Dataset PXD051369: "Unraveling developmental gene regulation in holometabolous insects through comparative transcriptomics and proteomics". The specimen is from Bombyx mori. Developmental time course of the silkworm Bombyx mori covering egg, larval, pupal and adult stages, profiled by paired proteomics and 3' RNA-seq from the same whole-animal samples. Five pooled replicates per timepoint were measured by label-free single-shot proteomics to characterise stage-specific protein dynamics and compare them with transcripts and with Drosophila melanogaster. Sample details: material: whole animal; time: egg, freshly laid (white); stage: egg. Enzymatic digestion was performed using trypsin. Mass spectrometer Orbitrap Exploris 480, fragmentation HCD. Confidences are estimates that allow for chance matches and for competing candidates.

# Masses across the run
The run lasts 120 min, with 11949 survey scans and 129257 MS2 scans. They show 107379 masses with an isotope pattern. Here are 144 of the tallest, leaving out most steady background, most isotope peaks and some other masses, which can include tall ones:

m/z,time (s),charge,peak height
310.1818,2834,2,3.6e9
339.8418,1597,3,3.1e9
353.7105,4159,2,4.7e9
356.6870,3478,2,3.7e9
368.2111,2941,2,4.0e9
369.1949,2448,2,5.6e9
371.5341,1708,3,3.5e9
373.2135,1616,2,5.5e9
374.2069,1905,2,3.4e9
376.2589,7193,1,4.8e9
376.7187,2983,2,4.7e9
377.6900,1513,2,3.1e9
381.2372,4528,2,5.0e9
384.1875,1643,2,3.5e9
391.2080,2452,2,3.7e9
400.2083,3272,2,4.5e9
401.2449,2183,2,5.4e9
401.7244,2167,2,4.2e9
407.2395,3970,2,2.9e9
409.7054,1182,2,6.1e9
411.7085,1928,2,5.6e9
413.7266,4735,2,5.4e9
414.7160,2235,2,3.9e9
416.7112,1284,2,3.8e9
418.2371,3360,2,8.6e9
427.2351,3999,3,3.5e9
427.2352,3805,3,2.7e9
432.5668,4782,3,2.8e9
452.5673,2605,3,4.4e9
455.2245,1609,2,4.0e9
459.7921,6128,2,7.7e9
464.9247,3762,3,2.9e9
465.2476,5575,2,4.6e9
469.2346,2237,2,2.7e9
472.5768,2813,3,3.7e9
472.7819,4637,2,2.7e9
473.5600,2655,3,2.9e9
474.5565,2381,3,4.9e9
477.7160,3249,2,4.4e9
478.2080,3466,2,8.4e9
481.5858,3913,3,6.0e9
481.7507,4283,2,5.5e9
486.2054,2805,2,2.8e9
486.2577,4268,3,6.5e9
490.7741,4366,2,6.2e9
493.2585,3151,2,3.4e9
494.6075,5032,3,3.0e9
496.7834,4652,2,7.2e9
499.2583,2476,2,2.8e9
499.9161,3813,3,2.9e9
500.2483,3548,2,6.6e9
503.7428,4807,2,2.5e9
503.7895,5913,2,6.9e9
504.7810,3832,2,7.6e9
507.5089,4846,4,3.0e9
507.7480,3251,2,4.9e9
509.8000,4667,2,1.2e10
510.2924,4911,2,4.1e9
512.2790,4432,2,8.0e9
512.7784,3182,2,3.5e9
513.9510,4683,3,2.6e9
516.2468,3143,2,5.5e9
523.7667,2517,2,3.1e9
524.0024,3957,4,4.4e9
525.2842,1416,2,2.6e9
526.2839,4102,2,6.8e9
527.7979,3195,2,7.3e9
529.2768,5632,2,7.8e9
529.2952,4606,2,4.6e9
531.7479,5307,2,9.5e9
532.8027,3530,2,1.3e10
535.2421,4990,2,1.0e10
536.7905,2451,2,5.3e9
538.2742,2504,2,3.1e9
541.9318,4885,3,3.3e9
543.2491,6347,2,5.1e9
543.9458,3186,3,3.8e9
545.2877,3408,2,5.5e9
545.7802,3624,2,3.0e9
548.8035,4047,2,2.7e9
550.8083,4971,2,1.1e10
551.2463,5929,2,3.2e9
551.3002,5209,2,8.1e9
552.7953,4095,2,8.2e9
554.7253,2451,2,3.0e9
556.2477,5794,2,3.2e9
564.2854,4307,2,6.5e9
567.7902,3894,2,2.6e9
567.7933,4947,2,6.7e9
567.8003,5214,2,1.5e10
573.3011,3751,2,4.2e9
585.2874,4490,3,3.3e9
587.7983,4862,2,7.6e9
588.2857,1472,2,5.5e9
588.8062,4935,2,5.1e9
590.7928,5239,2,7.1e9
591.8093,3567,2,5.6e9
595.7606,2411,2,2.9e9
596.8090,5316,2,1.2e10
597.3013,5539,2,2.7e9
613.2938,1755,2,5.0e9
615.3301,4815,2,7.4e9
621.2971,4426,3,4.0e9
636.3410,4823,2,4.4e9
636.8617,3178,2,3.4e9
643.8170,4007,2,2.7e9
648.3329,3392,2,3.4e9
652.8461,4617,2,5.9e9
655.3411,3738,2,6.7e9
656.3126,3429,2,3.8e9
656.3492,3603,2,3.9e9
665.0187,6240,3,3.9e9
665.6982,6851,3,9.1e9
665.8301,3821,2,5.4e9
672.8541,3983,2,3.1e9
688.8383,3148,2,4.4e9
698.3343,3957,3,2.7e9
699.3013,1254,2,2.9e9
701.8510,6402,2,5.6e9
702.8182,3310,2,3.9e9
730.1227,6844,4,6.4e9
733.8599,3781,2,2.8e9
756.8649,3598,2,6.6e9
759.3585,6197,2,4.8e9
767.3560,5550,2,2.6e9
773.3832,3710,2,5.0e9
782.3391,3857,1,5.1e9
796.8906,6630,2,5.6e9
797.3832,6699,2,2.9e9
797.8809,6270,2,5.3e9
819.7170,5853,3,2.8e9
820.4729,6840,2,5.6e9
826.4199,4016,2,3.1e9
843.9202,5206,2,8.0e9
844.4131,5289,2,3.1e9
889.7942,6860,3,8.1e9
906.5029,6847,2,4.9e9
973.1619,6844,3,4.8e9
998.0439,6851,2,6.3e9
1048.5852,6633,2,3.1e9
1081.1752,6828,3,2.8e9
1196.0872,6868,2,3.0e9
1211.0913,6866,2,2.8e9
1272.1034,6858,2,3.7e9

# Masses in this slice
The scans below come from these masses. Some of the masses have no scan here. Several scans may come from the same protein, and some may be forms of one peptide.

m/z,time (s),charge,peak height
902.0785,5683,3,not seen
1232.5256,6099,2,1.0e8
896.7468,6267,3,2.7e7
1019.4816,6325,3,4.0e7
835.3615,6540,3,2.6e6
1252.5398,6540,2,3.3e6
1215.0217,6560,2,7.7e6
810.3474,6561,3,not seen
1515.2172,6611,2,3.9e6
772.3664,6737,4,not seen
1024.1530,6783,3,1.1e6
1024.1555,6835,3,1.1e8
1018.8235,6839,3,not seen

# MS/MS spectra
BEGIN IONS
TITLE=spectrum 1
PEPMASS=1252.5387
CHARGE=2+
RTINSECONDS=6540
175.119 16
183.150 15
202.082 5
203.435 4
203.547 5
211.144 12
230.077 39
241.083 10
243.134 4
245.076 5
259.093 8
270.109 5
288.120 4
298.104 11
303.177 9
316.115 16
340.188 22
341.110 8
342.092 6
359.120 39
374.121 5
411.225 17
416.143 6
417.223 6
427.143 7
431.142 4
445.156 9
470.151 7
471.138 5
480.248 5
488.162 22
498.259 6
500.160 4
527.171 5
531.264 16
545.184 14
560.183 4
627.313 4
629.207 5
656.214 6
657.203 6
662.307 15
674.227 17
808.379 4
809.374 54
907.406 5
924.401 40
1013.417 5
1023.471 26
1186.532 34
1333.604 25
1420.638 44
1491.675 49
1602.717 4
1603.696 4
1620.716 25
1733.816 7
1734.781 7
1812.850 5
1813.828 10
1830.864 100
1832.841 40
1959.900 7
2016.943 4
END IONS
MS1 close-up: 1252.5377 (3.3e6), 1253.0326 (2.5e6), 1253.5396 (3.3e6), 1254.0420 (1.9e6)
Annotation: y1+ +R 175.119, y2+ +Q 303.177, y3+ +N 417.223, y4+ +N 531.264, y5+ +M 662.307, y6+ +F 809.374, y7+ +D 924.401, y8+ +V 1023.471, y9+ +Y 1186.532, y10+ +F 1333.604, y11+ +S 1420.638, y12+ +A 1491.675, y13+ +E 1620.716, y14+ +L 1733.816, y15+ +P 1830.864, b2+ +ND 230.077, b3+ +E 359.120, b4+ +E 488.162, b5+ +E(cam) 674.227, b8+ +PLE 1013.417, y13-H2O+ 1602.717, y13-NH3+ 1603.696, y15-H2O+ 1812.850, y15-NH3+ 1813.828, b3-H2O+ 341.110, b3-NH3+ 342.092, b4-H2O+ 470.151, b4-NH3+ 471.138, b5-H2O+ 656.214, b5-NH3+ 657.203, a2+ 202.082, int. PL-CO 183.150, int. PL 211.144, int. EE-H2O 241.083, int. LE 243.134, int. DE 245.076, int. EE 259.093, int. EAS-H2O 270.109, int. EAS 288.120, int. EE(cam)-H2O 298.104, int. EE(cam) 316.115, int. PLE 340.188, int. DEE 374.121, int. PLEA 411.225, int. EEE(cam) 445.156, int. PLEAS 498.259, int. DEEE(cam) 560.183
Likeliest peptide: NDEEE(cam)PLEASFYVDFMNNQR, low, 55%; else NDEE(cam)EPLEASFYVDFMNNQR, very low, 20%
The fragments leave the site open.
From: Vitellogenin (VG, Q27309), if the peptide is right

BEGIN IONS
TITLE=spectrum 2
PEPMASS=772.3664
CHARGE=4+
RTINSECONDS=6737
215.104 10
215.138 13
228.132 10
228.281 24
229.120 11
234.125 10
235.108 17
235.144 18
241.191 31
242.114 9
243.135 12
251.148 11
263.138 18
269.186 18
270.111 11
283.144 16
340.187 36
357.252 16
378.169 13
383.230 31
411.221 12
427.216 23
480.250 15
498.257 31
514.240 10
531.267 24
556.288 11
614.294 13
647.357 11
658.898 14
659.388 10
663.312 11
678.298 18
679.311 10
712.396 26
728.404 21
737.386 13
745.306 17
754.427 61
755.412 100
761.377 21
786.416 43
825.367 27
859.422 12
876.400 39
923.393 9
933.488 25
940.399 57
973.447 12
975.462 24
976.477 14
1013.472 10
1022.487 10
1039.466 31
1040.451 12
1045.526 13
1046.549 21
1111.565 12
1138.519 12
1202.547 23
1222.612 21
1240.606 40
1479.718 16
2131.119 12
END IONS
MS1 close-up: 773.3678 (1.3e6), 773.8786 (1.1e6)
Annotation: y4+ 531.267, y5+ +M(ox) 678.298, y6+ +F 825.367, y7+ +D 940.399, y8+ +V 1039.466, y9+ +Y 1202.547, b2+ +(ac)-LL 269.186, b3+ +N 383.230, b9+ 1111.565, b9++ 556.288, b10+ +E 1240.606, y4-NH3+ 514.240, y7-CH4SO+ 876.400, y8-CH4SO+ 975.462, b10-H2O+ 1222.612, a2+ 241.191, int. EPL 340.187, int. YVD 378.169, int. PLEAS 498.257
Likeliest peptide: (ac)-LLNIKNDEEEPLEASFYVDFM(ox)NNQR, very low, 35%
From: Vitellogenin (VG, Q27309), if the peptide is right

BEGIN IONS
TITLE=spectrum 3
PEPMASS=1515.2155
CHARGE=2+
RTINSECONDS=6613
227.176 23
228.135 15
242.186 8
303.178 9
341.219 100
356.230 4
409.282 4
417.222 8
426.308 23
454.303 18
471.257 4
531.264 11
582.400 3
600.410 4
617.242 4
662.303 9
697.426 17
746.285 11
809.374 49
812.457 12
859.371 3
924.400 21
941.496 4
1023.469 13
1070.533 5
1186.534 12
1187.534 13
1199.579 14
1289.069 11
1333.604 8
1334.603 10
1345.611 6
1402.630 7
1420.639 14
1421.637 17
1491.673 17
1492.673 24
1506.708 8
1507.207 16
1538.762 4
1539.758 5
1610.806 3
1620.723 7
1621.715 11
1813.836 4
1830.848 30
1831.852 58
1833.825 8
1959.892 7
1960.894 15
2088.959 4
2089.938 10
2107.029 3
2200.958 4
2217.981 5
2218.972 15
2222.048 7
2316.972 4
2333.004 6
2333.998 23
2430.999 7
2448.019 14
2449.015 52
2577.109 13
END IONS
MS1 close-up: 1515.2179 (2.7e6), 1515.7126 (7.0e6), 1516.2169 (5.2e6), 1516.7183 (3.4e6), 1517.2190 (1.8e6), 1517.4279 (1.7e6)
Annotation: y2+ +QR 303.178, y3+ +N 417.222, y4+ +N 531.264, y5+ +M 662.303, y6+ +F 809.374, y7+ +D 924.400, y8+ +V 1023.469, y9+ +Y 1186.534, y10+ +F 1333.604, y11+ +S 1420.639, y12+ +A 1491.673, y13+ +E 1620.723, y15+ +PL 1830.848, y16+ +E 1959.892, y18+ +EE 2217.981, y19+ +D 2333.004, y20+ +N(deam) 2448.019, b2+ +LL 227.176, b3+ +N 341.219, b4+ +I 454.303, b5+ +K 582.400, b6+ +N(deam) 697.426, b7+ +D 812.457, b8+ +E 941.496, b9+ +E 1070.533, b10+ +E 1199.579, b13+ +PLE 1538.762, y11-H2O+ 1402.630, y15-NH3+ 1813.836, y18-NH3+ 2200.958, y20-NH3+ 2430.999, a4+ 426.308, prec-NH3++ 1506.708, int. LN 228.135, int. IK 242.186, int. NIK 356.230, int. NIKN(deam) 471.257, y9+ M+1 1187.534, y10+ M+1 1334.603, y11+ M+1 1421.637, y12+ M+1 1492.673, prec-NH3++ M+1 1507.207, b13+ M+1 1539.758, y13+ M+1 1621.715, y15+ M+1 1831.852, y16+ M+1 1960.894
Likeliest peptide: LLNIKN(deam)DEEEPLEASFYVDFMNNQR, high, 99%
From: Vitellogenin (VG, Q27309)

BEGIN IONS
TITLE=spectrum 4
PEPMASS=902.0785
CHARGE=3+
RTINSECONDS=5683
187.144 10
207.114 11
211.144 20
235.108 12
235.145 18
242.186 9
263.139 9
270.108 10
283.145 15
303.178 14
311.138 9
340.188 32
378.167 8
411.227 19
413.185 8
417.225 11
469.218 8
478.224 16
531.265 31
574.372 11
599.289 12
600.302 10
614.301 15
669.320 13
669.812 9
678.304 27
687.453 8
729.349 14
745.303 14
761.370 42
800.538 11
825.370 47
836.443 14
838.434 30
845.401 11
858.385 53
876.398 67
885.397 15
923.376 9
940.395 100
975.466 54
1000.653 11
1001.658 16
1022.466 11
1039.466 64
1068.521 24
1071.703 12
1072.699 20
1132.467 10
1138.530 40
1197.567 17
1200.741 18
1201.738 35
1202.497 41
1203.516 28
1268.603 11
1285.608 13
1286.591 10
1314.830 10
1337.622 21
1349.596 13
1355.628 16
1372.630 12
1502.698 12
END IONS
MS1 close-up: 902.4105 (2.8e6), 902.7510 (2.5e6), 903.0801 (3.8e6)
Relative to scan 3, this peptide measures about 325.20 Da lighter. The peaks in common include that scan's y2+, y3+ and y4+.
Annotation: y2+ +QR 303.178, y3+ +N 417.225, y4+ +N 531.265, y5+ +M(ox) 678.304, y6+ +F 825.370, y6++ 413.185, y7+ +D 940.395, y8+ +V 1039.466, y10+ +FY 1349.596, b2+ +IK 242.186, b5+ +NDE 600.302, b6+ +E 729.349, b7+ +E 858.385, b8++ +P 478.224, b9+ +L 1068.521, b10+ +E 1197.567, b10++ 599.289, b11+ +A 1268.603, b12+ +S 1355.628, b13+ +F 1502.698, y5-CH4SO+ 614.301, y6-CH4SO+ 761.370, y7-CH4SO+ 876.398, y7-NH3+ 923.376, y8-CH4SO+ 975.466, y9-CH4SO+ 1138.530, y10-CH4SO+ 1285.608, y11-CH4SO+ 1372.630, b8-H2O++ 469.218, b12-H2O+ 1337.622, b12-H2O++ 669.320, b12-NH3++ 669.812, int. SF-CO 207.114, int. PL 211.144, int. SF 235.108, int. YV-CO 235.145, int. YV 263.139, int. FY-CO 283.145, int. FY 311.138, int. EPL 340.188, int. YVD 378.167, int. PLEA 411.227
Likeliest peptide: IKNDEEEPLEASFYVDFM(ox)NNQR, high, 99%
From: Vitellogenin (VG, Q27309)

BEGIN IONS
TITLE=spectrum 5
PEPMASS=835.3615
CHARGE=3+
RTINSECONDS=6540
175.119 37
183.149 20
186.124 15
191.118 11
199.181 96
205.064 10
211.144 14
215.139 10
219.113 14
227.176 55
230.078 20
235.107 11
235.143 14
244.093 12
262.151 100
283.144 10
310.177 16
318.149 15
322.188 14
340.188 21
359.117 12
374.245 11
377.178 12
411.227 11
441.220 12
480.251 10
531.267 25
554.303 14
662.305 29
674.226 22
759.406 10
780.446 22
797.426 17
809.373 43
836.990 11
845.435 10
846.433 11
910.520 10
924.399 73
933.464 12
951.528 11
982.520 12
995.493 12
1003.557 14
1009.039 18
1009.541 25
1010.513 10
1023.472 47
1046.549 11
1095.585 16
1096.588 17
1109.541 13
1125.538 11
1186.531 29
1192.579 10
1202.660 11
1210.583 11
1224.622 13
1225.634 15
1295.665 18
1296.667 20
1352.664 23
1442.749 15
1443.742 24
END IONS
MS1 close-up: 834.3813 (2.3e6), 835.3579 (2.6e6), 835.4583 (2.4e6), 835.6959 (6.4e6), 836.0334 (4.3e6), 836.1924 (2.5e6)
Annotation: y1+ +R 175.119, y4+ +NNQ 531.267, y5+ +M 662.305, y6+ +F 809.373, y7+ +D 924.399, y8+ +V 1023.472, y9+ +Y 1186.531, b2+ +ND 230.078, b3+ +E 359.117, b5+ +EE(cam) 674.226, int. PLE 340.188, int. PLEA 411.227
Likeliest peptide: NDEEE(cam)PLEASFYVDFMNNQR, very low, 35%; else NDEE(cam)EPLEASFYVDFMNNQR, very low, 35%
The fragments leave the site open.
From: Vitellogenin (VG, Q27309), if the peptide is right

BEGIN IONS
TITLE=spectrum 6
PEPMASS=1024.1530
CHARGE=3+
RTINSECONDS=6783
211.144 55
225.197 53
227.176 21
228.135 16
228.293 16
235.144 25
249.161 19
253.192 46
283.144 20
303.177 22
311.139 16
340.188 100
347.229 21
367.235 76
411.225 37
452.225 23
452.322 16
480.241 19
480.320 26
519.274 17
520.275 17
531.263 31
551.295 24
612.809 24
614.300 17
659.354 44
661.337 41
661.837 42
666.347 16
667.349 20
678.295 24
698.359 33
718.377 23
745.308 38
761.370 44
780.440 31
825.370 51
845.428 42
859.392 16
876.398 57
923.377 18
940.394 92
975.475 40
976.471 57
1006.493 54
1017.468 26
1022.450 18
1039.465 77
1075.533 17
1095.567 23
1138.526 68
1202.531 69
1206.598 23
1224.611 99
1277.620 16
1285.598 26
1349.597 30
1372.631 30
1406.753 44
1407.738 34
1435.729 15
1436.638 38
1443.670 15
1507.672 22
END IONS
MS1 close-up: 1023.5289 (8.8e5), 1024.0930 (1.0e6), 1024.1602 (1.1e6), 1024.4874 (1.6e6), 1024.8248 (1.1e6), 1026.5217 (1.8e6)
Against scan 4, the neutral mass is about 366.22 Da heavier. Shared peaks include that scan's y2+, y4+, y5+, y6+, y7+, y8+ and y10+. Moved by the same mass, divided by the ion's charge: that scan's b6+ to 1095.567 (b9+ here), b7+ to 1224.611 (b10+ here), b8++ to 661.337 (b11++ here).
Annotation: y2+ +QR 303.177, y4+ +NN 531.263, y5+ +M(ox) 678.295, y6+ +F 825.370, y7+ +D 940.394, y8+ +V 1039.465, y9+ +Y 1202.531, y10+ +F 1349.597, y11+ +S 1436.638, y12+ +A 1507.672, b2+ +(+26)-LL 253.192, b3+ +N 367.235, b4+ +I 480.320, b9+ 1095.567, b10+ +E 1224.611, b10++ 612.809, b11++ +P 661.337, y5-CH4SO+ 614.300, y6-CH4SO+ 761.370, y7-CH4SO+ 876.398, y7-NH3+ 923.377, y8-NH3+ 1022.450, y9-CH4SO+ 1138.526, y10-CH4SO+ 1285.598, y11-CH4SO+ 1372.631, y12-CH4SO+ 1443.670, b10-H2O+ 1206.598, a2+ 225.197, a4+ 452.322, int. PL 211.144, int. LN 228.135, int. FY-CO 283.144, int. FY 311.139, int. EPL 340.188, int. PLEA 411.225, b11++ M+1 661.837
Likeliest peptide: (+26)-LLNIKNDEEEPLEASFYVDFM(ox)NNQR, fairly high, 85%
From: Vitellogenin (VG, Q27309)

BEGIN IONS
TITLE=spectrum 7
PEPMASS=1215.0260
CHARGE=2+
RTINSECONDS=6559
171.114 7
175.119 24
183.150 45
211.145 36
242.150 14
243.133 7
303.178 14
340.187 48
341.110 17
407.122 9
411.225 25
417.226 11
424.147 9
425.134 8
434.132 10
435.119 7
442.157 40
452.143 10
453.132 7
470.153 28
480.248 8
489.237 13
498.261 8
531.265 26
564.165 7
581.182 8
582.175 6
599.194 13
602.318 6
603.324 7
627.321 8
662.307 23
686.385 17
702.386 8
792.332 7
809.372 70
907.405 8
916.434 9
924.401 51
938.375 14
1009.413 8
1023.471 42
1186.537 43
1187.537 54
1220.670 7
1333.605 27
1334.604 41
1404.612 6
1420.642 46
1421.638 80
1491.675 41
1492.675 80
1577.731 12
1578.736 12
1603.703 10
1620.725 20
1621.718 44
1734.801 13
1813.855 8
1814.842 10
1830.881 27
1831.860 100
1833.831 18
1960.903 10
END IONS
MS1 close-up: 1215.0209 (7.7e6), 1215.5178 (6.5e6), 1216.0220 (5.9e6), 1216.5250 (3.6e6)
Against scan 4, the neutral mass is about 275.18 Da lighter. Recurring here: that scan's y2+, y3+ and y4+.
Annotation: y1+ +R 175.119, y2+ +Q 303.178, y3+ +N 417.226, y4+ +N 531.265, y5+ +M 662.307, y6+ +F 809.372, y7+ +D 924.401, y8+ +V 1023.471, y9+ +Y 1186.537, y10+ +F 1333.605, y11+ +S 1420.642, y12+ +A 1491.675, y13+ +E 1620.725, b3+ +ND(-h2o)E 341.110, b4+ +E 470.153, b5+ +E 599.194, b8+ +PLE 938.375, b9+ +A 1009.413, y13-NH3+ 1603.703, b4-H2O+ 452.143, b4-NH3+ 453.132, b5-H2O+ 581.182, b5-NH3+ 582.175, a4+ 442.157, int. PL-CO 183.150, int. PL 211.145, int. LE 243.133, int. EPL 340.187, int. PLEA 411.225, int. PLEAS 498.261, y9+ M+1 1187.537, y10+ M+1 1334.604
Likeliest peptide: ND(-h2o)EEEPLEASFYVDFMNNQR, low, 55%; else NDE(-h2o)EEPLEASFYVDFMNNQR, very low, 25%; else NDEE(-h2o)EPLEASFYVDFMNNQR, very low, 5%
The fragments leave the site open.
From: Vitellogenin (VG, Q27309)

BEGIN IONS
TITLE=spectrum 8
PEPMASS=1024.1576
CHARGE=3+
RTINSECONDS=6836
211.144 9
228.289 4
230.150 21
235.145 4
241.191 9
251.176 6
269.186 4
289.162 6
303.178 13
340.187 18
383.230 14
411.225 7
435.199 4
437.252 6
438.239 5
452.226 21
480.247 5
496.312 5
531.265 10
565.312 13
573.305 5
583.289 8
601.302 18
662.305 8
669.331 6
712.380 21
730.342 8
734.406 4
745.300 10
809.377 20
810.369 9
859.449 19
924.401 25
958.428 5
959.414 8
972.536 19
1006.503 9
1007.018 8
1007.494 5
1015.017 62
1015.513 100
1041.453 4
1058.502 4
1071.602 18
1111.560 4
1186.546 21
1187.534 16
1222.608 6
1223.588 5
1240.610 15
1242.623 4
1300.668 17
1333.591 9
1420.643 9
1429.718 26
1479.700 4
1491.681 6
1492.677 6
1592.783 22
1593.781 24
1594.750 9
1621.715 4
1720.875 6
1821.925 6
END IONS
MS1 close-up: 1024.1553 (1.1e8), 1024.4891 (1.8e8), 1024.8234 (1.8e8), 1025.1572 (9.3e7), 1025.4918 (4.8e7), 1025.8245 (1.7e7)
Compared with scan 3, this peptide measures about 41.03 Da heavier. Recurring here: that scan's y4+, y5+, y6+, y7+, y9+, y10+, y11+ and y12+. Moved by the same mass: that scan's b9+ to 1111.560, b10+ to 1240.610.
Annotation: y2+ +QR 303.178, y4+ +NN 531.265, y5+ +M 662.305, y6+ +F 809.377, y7+ +D 924.401, y9+ +YV 1186.546, y10+ +F 1333.591, y11+ +S 1420.643, y12+ +A 1491.681, b2+ +(ac)-LL 269.186, b3+ +N 383.230, b4+ +I 496.312, b9+ 1111.560, b10+ +E 1240.610, b11++ +P 669.331, b2-H2O+ 251.176, b10-H2O+ 1222.608, b10-NH3+ 1223.588, a2+ 241.191, int. EPL 340.187, int. PLEA 411.225, y12+ M+1 1492.677
Likeliest peptide: (ac)-LLNIKNDEEEPLEASFYVDFMNNQR, fairly high, 85%
From: Vitellogenin (VG, Q27309)

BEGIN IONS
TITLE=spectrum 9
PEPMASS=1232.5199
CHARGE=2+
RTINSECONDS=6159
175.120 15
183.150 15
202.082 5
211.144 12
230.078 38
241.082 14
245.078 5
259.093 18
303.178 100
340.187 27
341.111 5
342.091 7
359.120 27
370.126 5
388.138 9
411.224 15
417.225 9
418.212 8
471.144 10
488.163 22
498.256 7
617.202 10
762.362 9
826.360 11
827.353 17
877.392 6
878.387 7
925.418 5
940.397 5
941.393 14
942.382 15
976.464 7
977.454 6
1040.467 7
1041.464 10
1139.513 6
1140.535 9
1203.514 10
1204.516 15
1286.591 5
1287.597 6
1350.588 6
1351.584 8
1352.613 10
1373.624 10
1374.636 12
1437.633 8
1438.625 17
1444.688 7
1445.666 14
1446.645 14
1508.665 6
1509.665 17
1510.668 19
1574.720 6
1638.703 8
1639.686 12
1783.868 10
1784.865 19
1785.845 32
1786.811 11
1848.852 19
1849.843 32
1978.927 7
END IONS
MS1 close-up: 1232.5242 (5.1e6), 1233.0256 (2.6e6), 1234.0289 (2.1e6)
Annotation: y1+ +R 175.120, y2+ +Q 303.178, y3+ +N(deam) 418.212, y6+ +FM(ox)N 826.360, y7+ +D 941.393, y8+ +V 1040.467, y9+ +Y 1203.514, y10+ +F 1350.588, y11+ +S 1437.633, y12+ +A 1508.665, b2+ +ND 230.078, b3+ +E 359.120, b4+ +E 488.163, b5+ +E 617.202, b7+ +PL 827.353, b14+ 1638.703, y6-CH4SO+ 762.362, y7-CH4SO+ 877.392, y10-CH4SO+ 1286.591, y11-CH4SO+ 1373.624, b3-H2O+ 341.111, b3-NH3+ 342.091, b4-NH3+ 471.144, a2+ 202.082, int. EPL 340.187, int. EEE-H2O 370.126, int. EEE 388.138, int. PLEA 411.224, y9+ M+1 1204.516, y10-CH4SO+ M+1 1287.597, y10+ M+1 1351.584, y11-CH4SO+ M+1 1374.636
Likeliest peptide: NDEEEPLEASFYVDFM(ox)NN(deam)QR, fairly high, 90%; else NDEEEPLEASFYVDFM(ox)N(deam)NQR, very low, 5%
The fragments leave the site open.
From: Vitellogenin (VG, Q27309)

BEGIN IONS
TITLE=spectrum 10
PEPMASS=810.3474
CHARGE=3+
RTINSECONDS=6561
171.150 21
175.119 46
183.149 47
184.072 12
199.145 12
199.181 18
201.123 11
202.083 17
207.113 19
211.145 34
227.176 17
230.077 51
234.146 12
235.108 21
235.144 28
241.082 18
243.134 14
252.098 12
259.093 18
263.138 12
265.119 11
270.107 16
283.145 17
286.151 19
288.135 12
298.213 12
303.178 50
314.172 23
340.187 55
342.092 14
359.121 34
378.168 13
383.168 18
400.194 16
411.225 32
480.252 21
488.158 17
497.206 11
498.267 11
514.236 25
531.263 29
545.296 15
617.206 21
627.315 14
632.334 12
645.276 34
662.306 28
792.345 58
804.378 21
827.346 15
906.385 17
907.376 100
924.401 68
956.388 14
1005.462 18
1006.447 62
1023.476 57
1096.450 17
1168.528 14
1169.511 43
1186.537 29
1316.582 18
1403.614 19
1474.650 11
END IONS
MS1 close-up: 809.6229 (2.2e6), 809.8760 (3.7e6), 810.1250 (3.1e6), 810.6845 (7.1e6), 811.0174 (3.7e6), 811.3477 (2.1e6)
Relative to scan 9, this peptide measures about 35.00 Da lighter. Shared peaks include scan 9's b2+, b3+, b4+, b5+, b7+, y1+ and y2+.
Annotation: y1+ +R 175.119, y2+ +Q 303.178, y4+ +NN 531.263, y5+ +M 662.306, y7+ +DF 924.401, y8+ +V 1023.476, y9+ +Y 1186.537, b2+ +ND 230.077, b3+ +E 359.121, b4+ +E 488.158, b5+ +E 617.206, b7+ +PL 827.346, b8+ +E 956.388, b10+ +AS(-h2o) 1096.450, y2-NH3+ 286.151, y3-NH3+ 400.194, y4-NH3+ 514.236, y5-NH3+ 645.276, y6-NH3+ 792.345, y7-H2O+ 906.385, y7-NH3+ 907.376, y8-H2O+ 1005.462, y8-NH3+ 1006.447, y9-H2O+ 1168.528, y9-NH3+ 1169.511, y10-NH3+ 1316.582, b3-NH3+ 342.092, a2+ 202.083, int. PL-CO 183.149, int. PL 211.145, int. YV-CO 235.144, int. EE-H2O 241.082, int. LE 243.134, int. EAS(-h2o)-H2O 252.098, int. EE 259.093, int. YV 263.138, int. EAS(-h2o) 270.107, int. AS(-h2o)F 288.135, int. LEA 314.172, int. EPL 340.187, int. YVD 378.168, int. PLEA 411.225, int. PLEAS(-h2o)F 627.315
Likeliest peptide: NDEEEPLEAS(-h2o)FYVDFMNNQR, medium, 70%; else NDEEEPLE(-h2o)ASFYVDFMNNQR, very low, 15%
The fragments leave the site open.
From: Vitellogenin (VG, Q27309)

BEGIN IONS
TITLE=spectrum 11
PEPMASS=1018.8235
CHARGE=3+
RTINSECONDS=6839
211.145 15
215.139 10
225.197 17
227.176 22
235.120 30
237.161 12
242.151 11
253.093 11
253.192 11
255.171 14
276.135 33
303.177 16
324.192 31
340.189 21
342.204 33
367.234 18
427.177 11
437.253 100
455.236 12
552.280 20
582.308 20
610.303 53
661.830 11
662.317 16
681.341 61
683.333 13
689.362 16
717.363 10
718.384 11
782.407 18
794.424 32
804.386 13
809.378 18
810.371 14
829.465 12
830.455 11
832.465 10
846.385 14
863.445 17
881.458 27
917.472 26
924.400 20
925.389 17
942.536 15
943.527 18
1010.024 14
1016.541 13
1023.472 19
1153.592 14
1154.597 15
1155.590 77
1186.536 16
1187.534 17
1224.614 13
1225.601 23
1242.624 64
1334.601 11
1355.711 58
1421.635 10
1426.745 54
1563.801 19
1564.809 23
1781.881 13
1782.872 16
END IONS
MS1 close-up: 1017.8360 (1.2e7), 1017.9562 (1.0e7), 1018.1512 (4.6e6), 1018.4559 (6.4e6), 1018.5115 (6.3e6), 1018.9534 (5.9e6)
Annotation: y2+ +QR 303.177, y6+ 809.378, y7+ +D 924.400, y8+ +V 1023.472, y9+ +Y 1186.536, b2+ +(+26)-LL 253.192, b3+ +N 367.234, b10+ 1224.614, b13+ +PLE 1563.801, b13++ 782.407, a2+ 225.197, y9+ M+1 1187.534, b13+ M+1 1564.809
Likeliest peptide: (+26)-LLNIKNDEEEPLEASFYVDFMNNQR, very low, 35%
From: Vitellogenin (VG, Q27309), if the peptide is right

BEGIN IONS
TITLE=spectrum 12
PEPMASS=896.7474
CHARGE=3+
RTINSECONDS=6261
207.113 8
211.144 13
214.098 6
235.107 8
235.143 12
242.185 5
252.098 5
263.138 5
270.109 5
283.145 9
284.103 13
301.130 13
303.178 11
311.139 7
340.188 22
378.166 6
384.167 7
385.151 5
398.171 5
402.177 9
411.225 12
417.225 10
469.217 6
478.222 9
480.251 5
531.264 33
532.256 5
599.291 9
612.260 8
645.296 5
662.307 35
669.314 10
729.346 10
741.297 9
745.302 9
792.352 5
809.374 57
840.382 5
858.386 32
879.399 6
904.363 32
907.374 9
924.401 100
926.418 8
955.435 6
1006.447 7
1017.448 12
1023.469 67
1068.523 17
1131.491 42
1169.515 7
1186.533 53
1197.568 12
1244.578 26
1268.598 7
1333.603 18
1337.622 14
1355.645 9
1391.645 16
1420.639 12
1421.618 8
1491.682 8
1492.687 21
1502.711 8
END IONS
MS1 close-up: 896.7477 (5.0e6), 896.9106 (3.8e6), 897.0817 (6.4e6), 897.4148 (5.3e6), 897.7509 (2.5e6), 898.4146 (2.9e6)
Relative to scan 4, the neutral mass is about 15.99 Da lighter. The peaks in common include that scan's b10+, b10++, b11+, b12+, b13+, y2+, y3+ and y4+. Moved by the same mass: that scan's y5+ to 662.307, y6+ to 809.374, y7+ to 924.401, y8+ to 1023.469, y10+ to 1333.603.
Annotation: y2+ +QR 303.178, y3+ +N 417.225, y4+ +N 531.264, y5+ +M 662.307, y6+ +F 809.374, y7+ +D 924.401, y8+ +V 1023.469, y9+ +Y 1186.533, y10+ +F 1333.603, y11+ +S 1420.639, y12+ +A 1491.682, b2+ +IK 242.185, b6+ 729.346, b7+ +E 858.386, b8+ +P 955.435, b8++ 478.222, b9+ +L 1068.523, b10+ +E 1197.568, b10++ 599.291, b11+ +A 1268.598, b12+ +S 1355.645, b13+ +F 1502.711, y6-NH3+ 792.352, y7-NH3+ 907.374, y8-NH3+ 1006.447, y9-NH3+ 1169.515, b7-H2O+ 840.382, b8-H2O++ 469.217, b12-H2O+ 1337.622, b12-H2O++ 669.314, int. SF-CO 207.113, int. PL 211.144, int. SF 235.107, int. YV-CO 235.143, int. YV 263.138, int. FY-CO 283.145, int. FY 311.139, int. EPL 340.188, int. YVD 378.166, int. SFY 398.171, int. PLEA 411.225
Likeliest peptide: IKNDEEEPLEASFYVDFMNNQR, high, 99%
From: Vitellogenin (VG, Q27309)

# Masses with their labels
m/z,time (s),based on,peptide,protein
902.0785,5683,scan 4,IKNDEEEPLEASFYVDFM(ox)NNQR,VG
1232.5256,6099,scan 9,NDEEEPLEASFYVDFM(ox)NN(deam)QR (site uncertain),VG
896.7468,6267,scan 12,IKNDEEEPLEASFYVDFMNNQR,VG
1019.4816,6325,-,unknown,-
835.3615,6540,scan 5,NDEEE(cam)PLEASFYVDFMNNQR (only a guess),"VG, if the peptide is right"
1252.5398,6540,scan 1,NDEEE(cam)PLEASFYVDFMNNQR (uncertain),"VG, if the peptide is right"
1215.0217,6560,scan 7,ND(-h2o)EEEPLEASFYVDFMNNQR (site uncertain),VG
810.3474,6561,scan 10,NDEEEPLEAS(-h2o)FYVDFMNNQR (site uncertain),VG
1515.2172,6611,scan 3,LLNIKN(deam)DEEEPLEASFYVDFMNNQR,VG
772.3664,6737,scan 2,(ac)-LLNIKNDEEEPLEASFYVDFM(ox)NNQR (only a guess),"VG, if the peptide is right"
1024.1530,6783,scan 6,(+26)-LLNIKNDEEEPLEASFYVDFM(ox)NNQR,VG
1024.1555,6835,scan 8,(ac)-LLNIKNDEEEPLEASFYVDFMNNQR,VG
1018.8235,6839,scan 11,(+26)-LLNIKNDEEEPLEASFYVDFMNNQR (only a guess),"VG, if the peptide is right"

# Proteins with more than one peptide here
- Scans 3, 4, 6, 7, 8, 9, 10 and 12: 3 peptides of Vitellogenin (VG, Q27309). These scans cover residues 867-891 of its 1782 residues. Scans 1, 2, 5 and 11 may belong here too.